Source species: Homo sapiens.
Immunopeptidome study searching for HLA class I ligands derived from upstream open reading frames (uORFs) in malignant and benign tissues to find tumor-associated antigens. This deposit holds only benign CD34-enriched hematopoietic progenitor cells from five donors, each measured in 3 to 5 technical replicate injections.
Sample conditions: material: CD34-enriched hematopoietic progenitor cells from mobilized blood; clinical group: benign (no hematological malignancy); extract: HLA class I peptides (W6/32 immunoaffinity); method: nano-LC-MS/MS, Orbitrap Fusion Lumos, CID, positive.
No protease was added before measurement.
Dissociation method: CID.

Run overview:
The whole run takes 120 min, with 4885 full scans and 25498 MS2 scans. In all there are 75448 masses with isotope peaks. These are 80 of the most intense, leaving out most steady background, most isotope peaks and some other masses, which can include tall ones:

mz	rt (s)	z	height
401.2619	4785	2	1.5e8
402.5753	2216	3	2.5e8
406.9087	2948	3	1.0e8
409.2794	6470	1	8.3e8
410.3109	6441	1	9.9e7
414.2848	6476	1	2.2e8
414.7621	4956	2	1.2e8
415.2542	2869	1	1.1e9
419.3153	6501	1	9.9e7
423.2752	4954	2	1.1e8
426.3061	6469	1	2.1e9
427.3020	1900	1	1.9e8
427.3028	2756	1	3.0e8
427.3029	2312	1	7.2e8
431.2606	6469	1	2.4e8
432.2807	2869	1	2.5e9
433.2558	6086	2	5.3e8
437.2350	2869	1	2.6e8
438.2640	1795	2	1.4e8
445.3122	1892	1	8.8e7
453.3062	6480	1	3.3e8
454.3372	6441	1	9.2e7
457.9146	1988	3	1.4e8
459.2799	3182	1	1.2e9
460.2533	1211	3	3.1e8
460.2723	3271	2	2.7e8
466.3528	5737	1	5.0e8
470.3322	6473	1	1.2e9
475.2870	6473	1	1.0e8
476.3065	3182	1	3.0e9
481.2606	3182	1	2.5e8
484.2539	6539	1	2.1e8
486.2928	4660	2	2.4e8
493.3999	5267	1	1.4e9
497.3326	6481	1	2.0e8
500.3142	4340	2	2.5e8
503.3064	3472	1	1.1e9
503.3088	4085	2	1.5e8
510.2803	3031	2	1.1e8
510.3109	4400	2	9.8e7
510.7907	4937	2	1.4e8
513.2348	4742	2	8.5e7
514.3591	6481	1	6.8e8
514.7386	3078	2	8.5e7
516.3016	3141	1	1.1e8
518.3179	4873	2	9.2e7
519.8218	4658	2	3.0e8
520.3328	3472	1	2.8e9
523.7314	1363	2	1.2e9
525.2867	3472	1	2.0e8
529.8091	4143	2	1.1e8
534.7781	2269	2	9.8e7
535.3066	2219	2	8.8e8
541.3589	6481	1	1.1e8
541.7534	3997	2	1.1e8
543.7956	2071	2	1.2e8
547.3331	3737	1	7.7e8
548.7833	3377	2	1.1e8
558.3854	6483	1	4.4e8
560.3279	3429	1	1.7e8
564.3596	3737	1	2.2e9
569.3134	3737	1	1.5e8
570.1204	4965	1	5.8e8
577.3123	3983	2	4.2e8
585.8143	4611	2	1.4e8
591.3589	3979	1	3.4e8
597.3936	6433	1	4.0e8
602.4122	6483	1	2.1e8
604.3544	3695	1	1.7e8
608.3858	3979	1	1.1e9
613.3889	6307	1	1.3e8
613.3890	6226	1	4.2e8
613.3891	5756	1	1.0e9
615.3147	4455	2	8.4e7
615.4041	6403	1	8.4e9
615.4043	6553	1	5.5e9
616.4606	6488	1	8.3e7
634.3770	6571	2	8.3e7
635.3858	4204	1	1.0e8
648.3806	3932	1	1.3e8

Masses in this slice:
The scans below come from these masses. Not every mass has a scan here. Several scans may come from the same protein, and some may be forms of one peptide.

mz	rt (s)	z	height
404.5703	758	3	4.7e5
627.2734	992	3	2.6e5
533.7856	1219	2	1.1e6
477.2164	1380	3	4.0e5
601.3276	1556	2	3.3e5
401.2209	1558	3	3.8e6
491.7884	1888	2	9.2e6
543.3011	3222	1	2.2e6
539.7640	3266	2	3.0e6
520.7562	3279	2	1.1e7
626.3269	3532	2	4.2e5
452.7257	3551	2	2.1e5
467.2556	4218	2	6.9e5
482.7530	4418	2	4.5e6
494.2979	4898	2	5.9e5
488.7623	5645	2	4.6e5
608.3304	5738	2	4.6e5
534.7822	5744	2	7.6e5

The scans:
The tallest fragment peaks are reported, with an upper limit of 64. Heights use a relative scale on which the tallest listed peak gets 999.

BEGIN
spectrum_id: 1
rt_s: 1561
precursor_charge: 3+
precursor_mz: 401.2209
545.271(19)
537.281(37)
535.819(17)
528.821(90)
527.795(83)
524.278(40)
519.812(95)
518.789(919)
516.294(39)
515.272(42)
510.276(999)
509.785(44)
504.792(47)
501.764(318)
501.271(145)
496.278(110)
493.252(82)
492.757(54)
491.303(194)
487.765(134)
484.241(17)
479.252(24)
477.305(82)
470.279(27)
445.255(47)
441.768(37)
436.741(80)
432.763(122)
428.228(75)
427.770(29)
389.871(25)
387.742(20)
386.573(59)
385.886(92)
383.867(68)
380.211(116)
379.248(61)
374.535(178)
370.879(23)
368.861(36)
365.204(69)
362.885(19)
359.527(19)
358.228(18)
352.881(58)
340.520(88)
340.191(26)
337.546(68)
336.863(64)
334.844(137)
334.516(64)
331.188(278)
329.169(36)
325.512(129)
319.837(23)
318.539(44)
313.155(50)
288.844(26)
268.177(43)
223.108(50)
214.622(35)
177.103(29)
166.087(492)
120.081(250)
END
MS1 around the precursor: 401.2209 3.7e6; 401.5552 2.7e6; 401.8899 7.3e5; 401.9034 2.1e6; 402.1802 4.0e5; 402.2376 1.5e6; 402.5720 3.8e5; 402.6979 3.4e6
Sequence: KRFTKNNFF
Match confidence: very likely
From: Ubiquitin carboxyl-terminal hydrolase 39 (USP39, Q53GS9)
Ion assignments: b8-NH3++ = 510.276 | b8++ = 518.789 | y1 = 166.087 | imm(F) = 120.081 | b7-NH3++ = 436.741 | y2 = 313.155 | b7++ = 445.255 | b8-H2O++ = 509.785 | b2-NH3 = 268.177 | b4-NH3 = 516.294 | y8++ = 537.281

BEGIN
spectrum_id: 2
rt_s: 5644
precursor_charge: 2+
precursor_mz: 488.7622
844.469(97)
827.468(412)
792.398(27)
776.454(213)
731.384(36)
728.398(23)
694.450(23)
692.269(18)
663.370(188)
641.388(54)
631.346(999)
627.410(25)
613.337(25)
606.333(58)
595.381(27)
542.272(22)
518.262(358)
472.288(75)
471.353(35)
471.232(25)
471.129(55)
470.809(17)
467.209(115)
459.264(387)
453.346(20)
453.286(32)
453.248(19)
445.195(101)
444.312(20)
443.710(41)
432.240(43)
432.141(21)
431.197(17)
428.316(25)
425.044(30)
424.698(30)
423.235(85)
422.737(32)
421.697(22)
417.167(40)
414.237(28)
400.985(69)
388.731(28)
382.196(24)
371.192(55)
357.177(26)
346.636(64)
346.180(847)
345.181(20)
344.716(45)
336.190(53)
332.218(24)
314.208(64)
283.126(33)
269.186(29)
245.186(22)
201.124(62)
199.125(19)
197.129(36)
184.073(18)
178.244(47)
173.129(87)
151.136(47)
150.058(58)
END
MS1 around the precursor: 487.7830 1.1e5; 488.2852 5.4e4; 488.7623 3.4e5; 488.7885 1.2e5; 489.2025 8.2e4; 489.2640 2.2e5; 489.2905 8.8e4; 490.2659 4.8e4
Sequence: ALADFLPVM
Match confidence: near certain
From: Mediator of RNA polymerase II transcription subunit 23 (MED23, Q9ULK4)
Ion assignments: b6 = 631.346 | y3 = 346.180 | b8 = 827.468 | y4 = 459.264 | b5 = 518.262 | y1 = 150.058 | y5 = 606.333 | b4 = 371.192 | int PV = 197.129 | y7 = 792.398 | b6-H2O = 613.337 | b7 = 728.398

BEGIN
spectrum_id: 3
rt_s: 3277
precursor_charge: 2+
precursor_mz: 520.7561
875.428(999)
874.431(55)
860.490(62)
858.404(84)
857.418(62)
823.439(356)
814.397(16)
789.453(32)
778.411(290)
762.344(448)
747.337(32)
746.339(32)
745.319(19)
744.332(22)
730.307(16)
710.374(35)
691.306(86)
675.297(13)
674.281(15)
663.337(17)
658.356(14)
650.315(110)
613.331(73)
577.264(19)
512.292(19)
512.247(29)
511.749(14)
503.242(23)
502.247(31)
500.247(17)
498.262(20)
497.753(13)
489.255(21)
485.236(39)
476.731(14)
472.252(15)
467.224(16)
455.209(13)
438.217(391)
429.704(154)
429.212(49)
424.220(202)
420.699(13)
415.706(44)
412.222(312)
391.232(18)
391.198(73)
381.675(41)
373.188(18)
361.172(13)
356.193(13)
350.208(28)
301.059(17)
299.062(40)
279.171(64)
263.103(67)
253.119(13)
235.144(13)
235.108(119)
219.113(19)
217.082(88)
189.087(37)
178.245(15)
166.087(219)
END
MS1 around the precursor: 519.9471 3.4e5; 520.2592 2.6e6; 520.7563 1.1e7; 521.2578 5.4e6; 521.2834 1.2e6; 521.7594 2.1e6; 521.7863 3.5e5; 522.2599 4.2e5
Sequence: DFKEGNAIF
Match confidence: near certain
From: Sulfide:quinone oxidoreductase, mitochondrial (SQOR, Q9Y6N5)
Ion assignments: b8 = 875.428 | b7 = 762.344 | b8++ = 438.217 | y7 = 778.411 | y1 = 166.087 | b8-NH3++ = 429.704 | a2 = 235.108 | y6 = 650.315 | b6 = 691.306 | b8-NH3 = 858.404 | b3 = 391.198 | b2 = 263.103 | y2 = 279.171 | b8-H2O = 857.418 | b8-H2O++ = 429.212 | b7++ = 381.675 | p-NH3++ = 512.247 | y3 = 350.208 | b7-H2O = 744.332 | b7-NH3 = 745.319 | b5 = 577.264 | b3-H2O = 373.188 | b6-NH3 = 674.281 | p-H2O++ = 511.749 | int GNAI = 356.193
Another precursor seems to contribute: SEPDFVAKF, 2+, precursor 520.26. Ions: b2 = 217.082 | b6 = 675.297 | b7 = 746.339 | y7 = 823.439 | b8 = 874.431

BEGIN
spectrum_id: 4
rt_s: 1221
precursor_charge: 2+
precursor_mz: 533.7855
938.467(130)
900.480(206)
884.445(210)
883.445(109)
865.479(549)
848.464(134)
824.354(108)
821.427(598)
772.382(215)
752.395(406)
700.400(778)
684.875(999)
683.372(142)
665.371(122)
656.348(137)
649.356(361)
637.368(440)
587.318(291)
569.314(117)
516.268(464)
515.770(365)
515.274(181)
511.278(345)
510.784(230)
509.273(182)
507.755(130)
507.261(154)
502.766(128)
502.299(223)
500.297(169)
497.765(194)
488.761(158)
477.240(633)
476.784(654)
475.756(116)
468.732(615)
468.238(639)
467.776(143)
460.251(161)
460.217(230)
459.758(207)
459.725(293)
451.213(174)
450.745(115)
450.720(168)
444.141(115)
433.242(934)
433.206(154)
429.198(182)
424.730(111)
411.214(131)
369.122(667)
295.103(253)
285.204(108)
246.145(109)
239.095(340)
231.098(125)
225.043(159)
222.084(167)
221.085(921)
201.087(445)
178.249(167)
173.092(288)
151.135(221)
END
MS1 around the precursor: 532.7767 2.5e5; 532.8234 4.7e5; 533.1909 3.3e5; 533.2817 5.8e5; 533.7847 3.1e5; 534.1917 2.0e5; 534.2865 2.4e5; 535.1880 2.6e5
Sequence: KRSQSSFNL
Match confidence: very likely
From: T cell receptor alpha variable 8-3 (TRAV8-3, A0A0A6YYJ7)
Ion assignments: b8++ = 468.238 | b7 = 821.427 | b8-NH3++ = 459.725 | b5 = 587.318 | b4 = 500.297 | b6-H2O = 656.348 | b7++ = 411.214 | y8 = 938.467 | b5-H2O = 569.314 | y2 = 246.145 | b2 = 285.204
Another precursor seems to contribute: AELDKTNKF, 2+, precursor 533.28. Ions: b2 = 201.087 | b4 = 429.198 | y4 = 509.273 | y5 = 637.368 | y6 = 752.395 | b7 = 772.382 | y7 = 865.479 | b8 = 900.480

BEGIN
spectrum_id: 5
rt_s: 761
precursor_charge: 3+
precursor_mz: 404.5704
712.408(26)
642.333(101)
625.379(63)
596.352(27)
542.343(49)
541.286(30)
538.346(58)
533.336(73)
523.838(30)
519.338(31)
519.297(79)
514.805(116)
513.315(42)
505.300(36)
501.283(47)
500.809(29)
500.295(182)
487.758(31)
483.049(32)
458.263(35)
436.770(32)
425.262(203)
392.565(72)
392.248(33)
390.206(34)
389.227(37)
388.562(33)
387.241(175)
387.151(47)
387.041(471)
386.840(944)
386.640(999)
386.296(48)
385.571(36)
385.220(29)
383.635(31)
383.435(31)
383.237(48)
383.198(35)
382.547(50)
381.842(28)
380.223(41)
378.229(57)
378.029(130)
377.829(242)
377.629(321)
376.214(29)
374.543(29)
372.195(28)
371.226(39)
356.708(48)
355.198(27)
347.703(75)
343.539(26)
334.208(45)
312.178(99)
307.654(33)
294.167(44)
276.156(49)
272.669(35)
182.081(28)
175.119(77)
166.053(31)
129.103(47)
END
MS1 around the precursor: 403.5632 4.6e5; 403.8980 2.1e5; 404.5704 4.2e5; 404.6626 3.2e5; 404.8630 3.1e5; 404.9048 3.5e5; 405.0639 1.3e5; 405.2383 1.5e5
Sequence: ARSGKSSLIHR
Match confidence: near certain
From: Arf-GAP with GTPase, ANK repeat and PH domain-containing protein 2 (AGAP2, Q99490)
Ion assignments: y3 = 425.262 | b5 = 500.295 | y2 = 312.178 | b10++ = 519.297 | y1 = 175.119 | y6-H2O++ = 347.703 | y5 = 625.379 | y4 = 538.346 | y6++ = 356.708 | b6++ = 294.167 | b8-H2O++ = 385.220 | y6 = 712.408

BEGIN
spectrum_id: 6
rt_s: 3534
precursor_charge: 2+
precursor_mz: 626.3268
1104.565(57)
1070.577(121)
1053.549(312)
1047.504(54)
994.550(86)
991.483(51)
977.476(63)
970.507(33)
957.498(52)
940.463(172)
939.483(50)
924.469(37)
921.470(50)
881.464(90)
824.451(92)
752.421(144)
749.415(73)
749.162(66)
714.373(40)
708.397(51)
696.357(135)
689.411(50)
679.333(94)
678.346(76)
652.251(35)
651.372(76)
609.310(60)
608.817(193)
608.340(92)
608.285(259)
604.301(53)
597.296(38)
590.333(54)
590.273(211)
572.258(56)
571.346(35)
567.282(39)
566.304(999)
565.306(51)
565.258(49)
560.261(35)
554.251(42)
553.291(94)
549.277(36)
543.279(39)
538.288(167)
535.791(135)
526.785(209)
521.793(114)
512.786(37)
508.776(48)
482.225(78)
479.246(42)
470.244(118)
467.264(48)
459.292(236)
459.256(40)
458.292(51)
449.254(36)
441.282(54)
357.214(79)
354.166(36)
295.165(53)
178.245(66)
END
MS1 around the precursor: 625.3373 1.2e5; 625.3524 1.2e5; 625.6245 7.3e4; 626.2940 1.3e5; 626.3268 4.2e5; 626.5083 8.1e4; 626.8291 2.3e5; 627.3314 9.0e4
Sequence: QELETLKDLY
Match confidence: near certain
From: Vacuolar protein sorting-associated protein 16 homolog (VPS16, Q9H269)
Ion assignments: b9-NH3 = 1053.549 | b9-H2O++ = 526.785 | b8-NH3 = 940.463 | y4 = 538.288 | y6 = 752.421 | b6-H2O = 696.357 | b9++ = 535.791 | b9 = 1070.577 | b8-H2O++ = 470.244 | y9-H2O++ = 553.291 | b7-H2O = 824.451 | y7 = 881.464 | y8 = 994.550 | int LKD = 357.214 | b4-H2O = 482.225 | y5 = 651.372 | y2 = 295.165 | b8 = 957.498 | b8-H2O = 939.483 | b8++ = 479.246 | b6 = 714.373 | b3-NH3 = 354.166

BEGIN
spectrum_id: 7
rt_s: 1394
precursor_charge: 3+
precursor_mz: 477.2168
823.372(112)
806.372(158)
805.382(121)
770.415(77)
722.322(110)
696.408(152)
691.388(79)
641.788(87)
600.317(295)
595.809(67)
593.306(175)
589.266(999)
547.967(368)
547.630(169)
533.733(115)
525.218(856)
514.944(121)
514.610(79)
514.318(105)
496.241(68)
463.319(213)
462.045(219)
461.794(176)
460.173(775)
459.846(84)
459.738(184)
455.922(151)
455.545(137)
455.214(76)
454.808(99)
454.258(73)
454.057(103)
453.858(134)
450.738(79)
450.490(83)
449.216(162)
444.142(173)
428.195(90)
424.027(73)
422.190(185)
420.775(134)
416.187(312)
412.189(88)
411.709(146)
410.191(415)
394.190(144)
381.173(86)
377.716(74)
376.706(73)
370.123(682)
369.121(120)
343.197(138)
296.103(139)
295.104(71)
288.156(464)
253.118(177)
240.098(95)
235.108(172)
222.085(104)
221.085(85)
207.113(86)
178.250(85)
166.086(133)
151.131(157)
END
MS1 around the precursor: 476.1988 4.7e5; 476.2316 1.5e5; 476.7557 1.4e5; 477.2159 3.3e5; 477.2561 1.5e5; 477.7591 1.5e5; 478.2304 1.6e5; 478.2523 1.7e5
Sequence: RRFDEDDDKSF
Match confidence: near certain
From: Liprin-alpha-1 (PPFIA1, Q13136)
Ion assignments: b9++ = 589.266 | b8++ = 525.218 | b4++ = 288.156 | b6++ = 410.191 | y2 = 253.118 | y2-H2O = 235.108 | y1 = 166.086 | y4 = 496.241

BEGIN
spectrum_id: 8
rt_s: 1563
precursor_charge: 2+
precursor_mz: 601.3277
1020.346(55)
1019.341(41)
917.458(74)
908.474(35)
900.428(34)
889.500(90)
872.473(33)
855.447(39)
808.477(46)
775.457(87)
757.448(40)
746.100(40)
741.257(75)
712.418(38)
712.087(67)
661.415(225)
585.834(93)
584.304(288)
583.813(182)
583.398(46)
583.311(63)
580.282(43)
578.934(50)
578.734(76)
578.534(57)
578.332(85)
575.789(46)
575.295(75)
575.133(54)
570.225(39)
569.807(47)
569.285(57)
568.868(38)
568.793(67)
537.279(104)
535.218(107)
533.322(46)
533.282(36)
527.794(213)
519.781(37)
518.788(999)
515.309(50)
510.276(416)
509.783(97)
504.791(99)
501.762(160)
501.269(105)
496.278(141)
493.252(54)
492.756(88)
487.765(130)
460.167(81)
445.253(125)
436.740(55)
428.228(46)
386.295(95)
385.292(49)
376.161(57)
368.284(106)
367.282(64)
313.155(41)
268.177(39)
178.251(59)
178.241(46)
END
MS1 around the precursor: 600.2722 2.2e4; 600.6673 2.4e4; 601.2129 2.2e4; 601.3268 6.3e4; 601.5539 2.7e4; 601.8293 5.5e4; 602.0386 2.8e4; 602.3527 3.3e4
Same neutral mass as scan 1, in a different charge state and at about the same time. Shared peaks include scan 1's b7++, b8++, y2 and y8++.
Sequence: KRFTKNNFF
Match confidence: near certain
From: Ubiquitin carboxyl-terminal hydrolase 39 (USP39, Q53GS9)
Ion assignments: b8++ = 518.788 | b8-NH3++ = 510.276 | b5 = 661.415 | b7++ = 445.253 | y8++ = 537.279 | b8-H2O++ = 509.783 | b7 = 889.500 | b6 = 775.457 | y7 = 917.458 | int NNF = 376.161 | b7-NH3++ = 436.740 | b4-H2O = 515.309 | b4 = 533.322 | y2 = 313.155 | b6-H2O = 757.448 | b2-NH3 = 268.177 | y7-NH3 = 900.428 | b7-NH3 = 872.473

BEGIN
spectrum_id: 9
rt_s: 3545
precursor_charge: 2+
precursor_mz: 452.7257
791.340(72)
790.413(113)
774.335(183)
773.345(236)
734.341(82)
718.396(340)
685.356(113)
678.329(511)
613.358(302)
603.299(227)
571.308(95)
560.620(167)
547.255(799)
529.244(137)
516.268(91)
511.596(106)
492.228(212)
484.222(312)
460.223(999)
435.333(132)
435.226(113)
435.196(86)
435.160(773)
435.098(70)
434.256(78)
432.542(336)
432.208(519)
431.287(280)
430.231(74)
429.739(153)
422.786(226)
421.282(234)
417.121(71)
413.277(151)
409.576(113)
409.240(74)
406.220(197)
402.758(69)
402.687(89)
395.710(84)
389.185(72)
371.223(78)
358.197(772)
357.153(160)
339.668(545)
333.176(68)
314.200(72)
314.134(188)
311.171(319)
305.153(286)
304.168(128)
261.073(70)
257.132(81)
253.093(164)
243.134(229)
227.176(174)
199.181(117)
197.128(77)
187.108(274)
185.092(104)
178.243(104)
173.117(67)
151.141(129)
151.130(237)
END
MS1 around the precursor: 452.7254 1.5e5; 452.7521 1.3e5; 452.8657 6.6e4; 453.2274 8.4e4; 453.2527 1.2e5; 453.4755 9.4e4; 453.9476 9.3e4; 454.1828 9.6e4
Sequence: GLMSASPEL
Match confidence: near certain
From: 4'-phosphopantetheine phosphatase (PANK4, Q9NVE7)
Ion assignments: b5 = 460.223 | b6 = 547.255 | y3 = 358.197 | b8 = 773.345 | y2-H2O = 243.134 | y6 = 603.299 | int SPE = 314.134 | b6-H2O = 529.244 | y5 = 516.268 | y7 = 734.341 | b4 = 389.185
Another precursor seems to contribute: LLPPPPCPA, 2+, precursor 452.75. Ions: y2 = 187.108 | b2 = 227.176 | b4 = 421.282 | y5 = 484.222 | y7 = 678.329 | b7 = 718.396

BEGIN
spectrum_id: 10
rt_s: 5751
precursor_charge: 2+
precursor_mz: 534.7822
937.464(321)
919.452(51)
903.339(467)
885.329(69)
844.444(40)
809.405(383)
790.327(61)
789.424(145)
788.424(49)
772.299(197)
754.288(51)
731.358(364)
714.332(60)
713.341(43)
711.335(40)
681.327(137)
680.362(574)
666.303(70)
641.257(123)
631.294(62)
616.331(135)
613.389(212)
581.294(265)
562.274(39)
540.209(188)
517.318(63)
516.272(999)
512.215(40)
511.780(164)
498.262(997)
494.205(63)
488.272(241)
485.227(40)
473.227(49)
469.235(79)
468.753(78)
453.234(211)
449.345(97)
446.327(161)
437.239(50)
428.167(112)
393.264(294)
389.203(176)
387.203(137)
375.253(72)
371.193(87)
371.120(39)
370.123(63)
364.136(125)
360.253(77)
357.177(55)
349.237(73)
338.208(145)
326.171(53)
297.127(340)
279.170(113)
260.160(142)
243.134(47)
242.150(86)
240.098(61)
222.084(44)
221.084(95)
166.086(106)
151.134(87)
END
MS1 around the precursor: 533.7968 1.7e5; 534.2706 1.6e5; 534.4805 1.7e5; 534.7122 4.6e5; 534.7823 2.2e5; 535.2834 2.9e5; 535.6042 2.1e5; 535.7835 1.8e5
Sequence: (-17.03)-QLLDQVEQI
Match confidence: near certain
From: Transmembrane emp24 domain-containing protein 4 (TMED4, Q7Z7H5)
Ion assignments: b6 = 680.362 | b7 = 809.405 | y6 = 731.358 | b8 = 937.464 | b5 = 581.294 | y4 = 488.272 | b4 = 453.234 | y3 = 389.203 | b3 = 338.208 | y2 = 260.160 | y5 = 616.331 | y3-H2O = 371.193 | y2-H2O = 242.150 | y6-NH3 = 714.332 | int LDQ = 357.177 | b8-H2O = 919.452 | y2-NH3 = 243.134 | y6-H2O = 713.341 | y7 = 844.444
Another precursor seems to contribute: DYGGFTMMF, 2+, precursor 534.71. Ions: y1 = 166.086 | y2 = 297.127 | y3 = 428.167 | b5 = 540.209 | b6 = 641.257 | b7 = 772.299 | y7 = 790.327 | b8 = 903.339

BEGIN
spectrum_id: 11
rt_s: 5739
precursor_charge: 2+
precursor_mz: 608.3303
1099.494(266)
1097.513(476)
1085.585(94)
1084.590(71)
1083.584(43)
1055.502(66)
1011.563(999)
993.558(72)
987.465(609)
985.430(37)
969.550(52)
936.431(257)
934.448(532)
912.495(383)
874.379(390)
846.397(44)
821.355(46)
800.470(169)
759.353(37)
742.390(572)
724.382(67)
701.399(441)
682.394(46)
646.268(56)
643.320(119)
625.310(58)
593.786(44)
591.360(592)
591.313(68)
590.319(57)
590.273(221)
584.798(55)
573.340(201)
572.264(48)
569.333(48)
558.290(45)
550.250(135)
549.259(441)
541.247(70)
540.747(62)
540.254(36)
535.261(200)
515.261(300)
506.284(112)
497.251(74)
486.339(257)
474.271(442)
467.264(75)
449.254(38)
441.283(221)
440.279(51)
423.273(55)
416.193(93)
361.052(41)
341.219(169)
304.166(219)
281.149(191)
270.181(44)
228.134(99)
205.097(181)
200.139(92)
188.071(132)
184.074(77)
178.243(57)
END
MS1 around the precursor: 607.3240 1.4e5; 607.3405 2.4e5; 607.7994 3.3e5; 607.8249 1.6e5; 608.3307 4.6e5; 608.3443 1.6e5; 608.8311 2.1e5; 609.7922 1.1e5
Sequence: TWGAVGAVGLVW
Match confidence: near certain
From: Cytochrome b-c1 complex subunit 10 (UQCR11, O14957)
Ion assignments: b11 = 1011.563 | b8 = 742.390 | y4 = 474.271 | y7 = 701.399 | b10 = 912.495 | b5 = 515.261 | y2 = 304.166 | y5 = 573.340 | y1 = 205.097 | int AVGL = 341.219 | y8 = 800.470 | b7 = 643.320 | int GAV = 228.134 | b4 = 416.193 | b5-H2O = 497.251 | b11-H2O = 993.558 | b8-H2O = 724.382 | b7-H2O = 625.310 | int VGL = 270.181

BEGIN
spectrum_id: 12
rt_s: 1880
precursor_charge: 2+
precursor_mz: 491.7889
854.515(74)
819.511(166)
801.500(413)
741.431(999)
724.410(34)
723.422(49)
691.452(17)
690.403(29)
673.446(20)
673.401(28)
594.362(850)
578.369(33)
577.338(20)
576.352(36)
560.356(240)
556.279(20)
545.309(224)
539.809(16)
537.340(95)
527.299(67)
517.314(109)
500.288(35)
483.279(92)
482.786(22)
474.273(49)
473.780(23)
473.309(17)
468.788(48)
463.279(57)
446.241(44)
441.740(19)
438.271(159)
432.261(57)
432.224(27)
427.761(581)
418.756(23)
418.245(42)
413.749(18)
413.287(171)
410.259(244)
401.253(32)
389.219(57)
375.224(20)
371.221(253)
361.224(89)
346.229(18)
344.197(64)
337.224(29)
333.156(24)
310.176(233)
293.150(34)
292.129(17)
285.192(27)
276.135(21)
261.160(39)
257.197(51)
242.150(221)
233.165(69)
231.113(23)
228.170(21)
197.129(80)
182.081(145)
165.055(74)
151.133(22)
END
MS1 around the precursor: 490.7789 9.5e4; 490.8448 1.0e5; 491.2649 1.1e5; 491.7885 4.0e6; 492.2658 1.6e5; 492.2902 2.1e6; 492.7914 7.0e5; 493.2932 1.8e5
Sequence: GAIFGVKKY
Match confidence: near certain
From: Sulfide:quinone oxidoreductase, mitochondrial (SQOR, Q9Y6N5)
Ion assignments: y6 = 741.431 | y5 = 594.362 | y7++ = 427.761 | b8 = 801.500 | y6++ = 371.221 | y2 = 310.176 | b6 = 545.309 | b3 = 242.150 | int GVKK = 413.287 | y3 = 438.271 | y1 = 182.081 | a6 = 517.314 | y4 = 537.340 | p-NH3++ = 483.279 | a4 = 361.224 | y7 = 854.515 | int IF-CO = 233.165 | b6-H2O = 527.299 | b4 = 389.219 | int FGVK = 432.261 | y8++ = 463.279 | int KK = 257.197 | b5 = 446.241 | a5 = 418.245 | int IF = 261.160 | y6-NH3 = 724.410 | y2-NH3 = 293.150 | b8++ = 401.253 | b7 = 673.401 | int GVK = 285.192 | p-H2O++ = 482.786 | int VK = 228.170 | y5-NH3 = 577.338

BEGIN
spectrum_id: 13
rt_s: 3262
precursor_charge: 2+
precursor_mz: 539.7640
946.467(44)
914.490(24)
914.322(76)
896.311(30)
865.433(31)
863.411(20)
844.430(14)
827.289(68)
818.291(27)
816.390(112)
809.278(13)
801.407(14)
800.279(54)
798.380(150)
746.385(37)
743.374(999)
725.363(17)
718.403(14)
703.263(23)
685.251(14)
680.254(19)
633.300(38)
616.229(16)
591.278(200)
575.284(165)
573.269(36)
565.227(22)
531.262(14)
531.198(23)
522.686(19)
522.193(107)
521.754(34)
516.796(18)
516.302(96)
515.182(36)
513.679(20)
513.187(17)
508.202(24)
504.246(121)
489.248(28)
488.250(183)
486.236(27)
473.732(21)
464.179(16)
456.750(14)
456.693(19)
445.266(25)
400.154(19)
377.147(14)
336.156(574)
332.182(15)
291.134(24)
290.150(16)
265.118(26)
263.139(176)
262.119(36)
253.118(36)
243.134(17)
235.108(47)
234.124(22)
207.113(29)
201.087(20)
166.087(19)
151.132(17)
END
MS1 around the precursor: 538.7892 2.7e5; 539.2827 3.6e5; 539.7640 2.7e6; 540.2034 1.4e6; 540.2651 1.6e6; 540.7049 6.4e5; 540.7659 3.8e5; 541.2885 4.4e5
Sequence: AYTPASPQPF
Match confidence: near certain
From: Protein YIPF5 (YIPF5, Q969M3)
Ion assignments: y7 = 743.374 | b3 = 336.156 | b6 = 591.278 | y4 = 488.250 | y2 = 263.139 | y5 = 575.284 | b8-H2O = 798.380 | b5 = 504.246 | b8 = 816.390 | b2 = 235.108 | b6-H2O = 573.269 | a2 = 207.113 | b5-H2O = 486.236 | int YT = 265.118 | y1 = 166.087 | y7-H2O = 725.363
Another precursor seems to contribute: NFDSTDM(+15.99)SF, 2+, precursor 540.20. Ions: y2 = 253.118 | b2 = 262.119 | b3 = 377.147 | y3 = 400.154 | b4 = 464.179 | y4 = 515.182 | b5 = 565.227 | y5 = 616.229 | b6 = 680.254 | y6 = 703.263 | y7 = 818.291 | b7 = 827.289 | b8 = 914.322

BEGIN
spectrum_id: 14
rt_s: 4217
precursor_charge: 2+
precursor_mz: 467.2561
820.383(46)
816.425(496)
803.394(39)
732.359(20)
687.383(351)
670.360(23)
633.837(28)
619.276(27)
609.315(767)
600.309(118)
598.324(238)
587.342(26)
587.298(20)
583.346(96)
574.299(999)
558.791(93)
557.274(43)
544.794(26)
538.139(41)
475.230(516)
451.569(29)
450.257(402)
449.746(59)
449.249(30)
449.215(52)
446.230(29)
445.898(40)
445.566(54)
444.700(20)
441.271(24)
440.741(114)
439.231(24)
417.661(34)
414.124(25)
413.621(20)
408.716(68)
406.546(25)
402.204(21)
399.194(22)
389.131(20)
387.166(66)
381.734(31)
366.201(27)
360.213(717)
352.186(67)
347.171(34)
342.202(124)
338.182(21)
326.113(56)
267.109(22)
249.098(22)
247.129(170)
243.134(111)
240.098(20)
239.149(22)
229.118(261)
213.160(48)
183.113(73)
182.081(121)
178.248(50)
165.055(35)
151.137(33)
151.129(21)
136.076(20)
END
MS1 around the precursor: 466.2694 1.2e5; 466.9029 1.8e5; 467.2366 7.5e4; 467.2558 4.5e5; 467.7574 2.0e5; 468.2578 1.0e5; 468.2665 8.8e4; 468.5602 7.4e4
Sequence: AQFGAVLEV
Match confidence: near certain
From: RNA-binding protein 28 (RBM28, Q9NW13)
Ion assignments: b6 = 574.299 | y3 = 360.213 | b5 = 475.230 | b8 = 816.425 | b7 = 687.383 | y2-H2O = 229.118 | y2 = 247.129 | y3-H2O = 342.202 | int LE = 243.134 | b4-NH3 = 387.166 | int VL = 213.160 | b6-NH3 = 557.274 | b3 = 347.171 | y6 = 587.342 | y4-H2O = 441.271 | b7-NH3 = 670.360

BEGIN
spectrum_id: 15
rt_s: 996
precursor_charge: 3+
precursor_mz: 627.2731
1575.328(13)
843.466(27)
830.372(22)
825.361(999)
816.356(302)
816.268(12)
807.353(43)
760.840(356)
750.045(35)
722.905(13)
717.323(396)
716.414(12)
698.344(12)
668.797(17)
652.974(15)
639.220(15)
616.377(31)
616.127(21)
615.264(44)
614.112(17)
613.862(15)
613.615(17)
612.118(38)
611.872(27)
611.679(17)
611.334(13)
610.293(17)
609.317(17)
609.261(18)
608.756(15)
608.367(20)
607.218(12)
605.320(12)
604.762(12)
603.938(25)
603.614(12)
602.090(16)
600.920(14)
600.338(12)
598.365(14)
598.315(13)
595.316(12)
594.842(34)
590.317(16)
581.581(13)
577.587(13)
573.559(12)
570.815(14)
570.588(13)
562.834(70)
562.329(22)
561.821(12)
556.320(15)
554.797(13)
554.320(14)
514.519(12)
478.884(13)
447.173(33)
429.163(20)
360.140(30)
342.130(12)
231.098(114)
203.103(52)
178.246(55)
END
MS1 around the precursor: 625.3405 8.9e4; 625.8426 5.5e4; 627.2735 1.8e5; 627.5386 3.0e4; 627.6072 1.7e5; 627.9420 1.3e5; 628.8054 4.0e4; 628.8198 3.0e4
Sequence: TEESPASDEAGEKEAKSD
Match confidence: very likely
From: Non-histone chromosomal protein HMG-14 (HMGN1, P05114)
Ion assignments: y16++ = 825.361 | y14++ = 717.323 | y15++ = 760.840 | y16-H2O++ = 816.356 | b2 = 231.098 | a2 = 203.103 | b6 = 615.264 | b4 = 447.173 | b3 = 360.140 | b16++ = 830.372 | b4-H2O = 429.163 | y13++ = 668.797 | b3-H2O = 342.130

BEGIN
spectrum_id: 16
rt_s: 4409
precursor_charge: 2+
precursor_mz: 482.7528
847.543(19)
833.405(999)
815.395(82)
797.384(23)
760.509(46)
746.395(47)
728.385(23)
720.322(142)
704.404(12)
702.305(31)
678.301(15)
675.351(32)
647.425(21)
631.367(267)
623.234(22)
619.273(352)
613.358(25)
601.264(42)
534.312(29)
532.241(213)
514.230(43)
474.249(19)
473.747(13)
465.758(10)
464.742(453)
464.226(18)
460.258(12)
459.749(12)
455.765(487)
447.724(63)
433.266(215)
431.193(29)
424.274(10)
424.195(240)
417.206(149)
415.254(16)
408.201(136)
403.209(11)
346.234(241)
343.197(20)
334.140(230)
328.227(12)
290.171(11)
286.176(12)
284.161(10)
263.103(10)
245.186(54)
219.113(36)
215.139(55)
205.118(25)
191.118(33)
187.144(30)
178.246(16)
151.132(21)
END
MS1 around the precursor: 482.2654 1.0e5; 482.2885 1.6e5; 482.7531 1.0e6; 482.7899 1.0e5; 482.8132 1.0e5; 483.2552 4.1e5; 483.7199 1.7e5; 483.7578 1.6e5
Sequence: AFDPTSTLL
Match confidence: near certain
From: Transducin beta-like protein 3 (TBL3, Q12788)
Ion assignments: b8 = 833.405 | b6 = 619.273 | y6 = 631.367 | y3 = 346.234 | b3 = 334.140 | y4 = 433.266 | b5 = 532.241 | b7 = 720.322 | b8-H2O = 815.395 | int TL = 215.139 | y2 = 245.186 | y7 = 746.395 | b5-H2O = 514.230 | b6-H2O = 601.264 | b2 = 219.113 | a2 = 191.118 | b7-H2O = 702.305 | int TL-CO = 187.144 | b4 = 431.193 | y5 = 534.312 | y6-H2O = 613.358 | y7-H2O = 728.385 | y4-H2O = 415.254 | p-H2O++ = 473.747 | y3-H2O = 328.227 | int FD = 263.103

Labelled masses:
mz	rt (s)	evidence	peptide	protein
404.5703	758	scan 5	ARSGKSSLIHR	AGAP2
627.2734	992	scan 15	TEESPASDEAGEKEAKSD	HMGN1
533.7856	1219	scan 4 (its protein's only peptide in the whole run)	KRSQSSFNL	TRAV8-3 (rests on one peptide)
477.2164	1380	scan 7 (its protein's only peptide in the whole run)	RRFDEDDDKSF	PPFIA1 (rests on one peptide)
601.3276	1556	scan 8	KRFTKNNFF	USP39
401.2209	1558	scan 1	KRFTKNNFF	USP39
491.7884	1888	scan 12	GAIFGVKKY	SQOR
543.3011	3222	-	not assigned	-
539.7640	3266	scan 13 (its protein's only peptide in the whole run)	AYTPASPQPF	YIPF5 (rests on one peptide)
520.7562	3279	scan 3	DFKEGNAIF	SQOR
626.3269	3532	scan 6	QELETLKDLY	VPS16
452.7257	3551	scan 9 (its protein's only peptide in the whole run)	GLMSASPEL	PANK4 (rests on one peptide)
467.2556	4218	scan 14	AQFGAVLEV	RBM28
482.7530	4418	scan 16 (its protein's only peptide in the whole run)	AFDPTSTLL	TBL3 (rests on one peptide)
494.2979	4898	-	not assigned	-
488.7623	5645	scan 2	ALADFLPVM	MED23
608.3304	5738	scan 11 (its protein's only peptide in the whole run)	TWGAVGAVGLVW	UQCR11 (rests on one peptide)
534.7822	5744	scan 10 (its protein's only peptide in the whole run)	(-17.03)-QLLDQVEQI	TMED4 (rests on one peptide)

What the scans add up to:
- Scans 3 and 12: 2 peptides of Sulfide:quinone oxidoreductase, mitochondrial (SQOR, Q9Y6N5). These scans cover residues 184-192 and 234-242 of its 450 residues.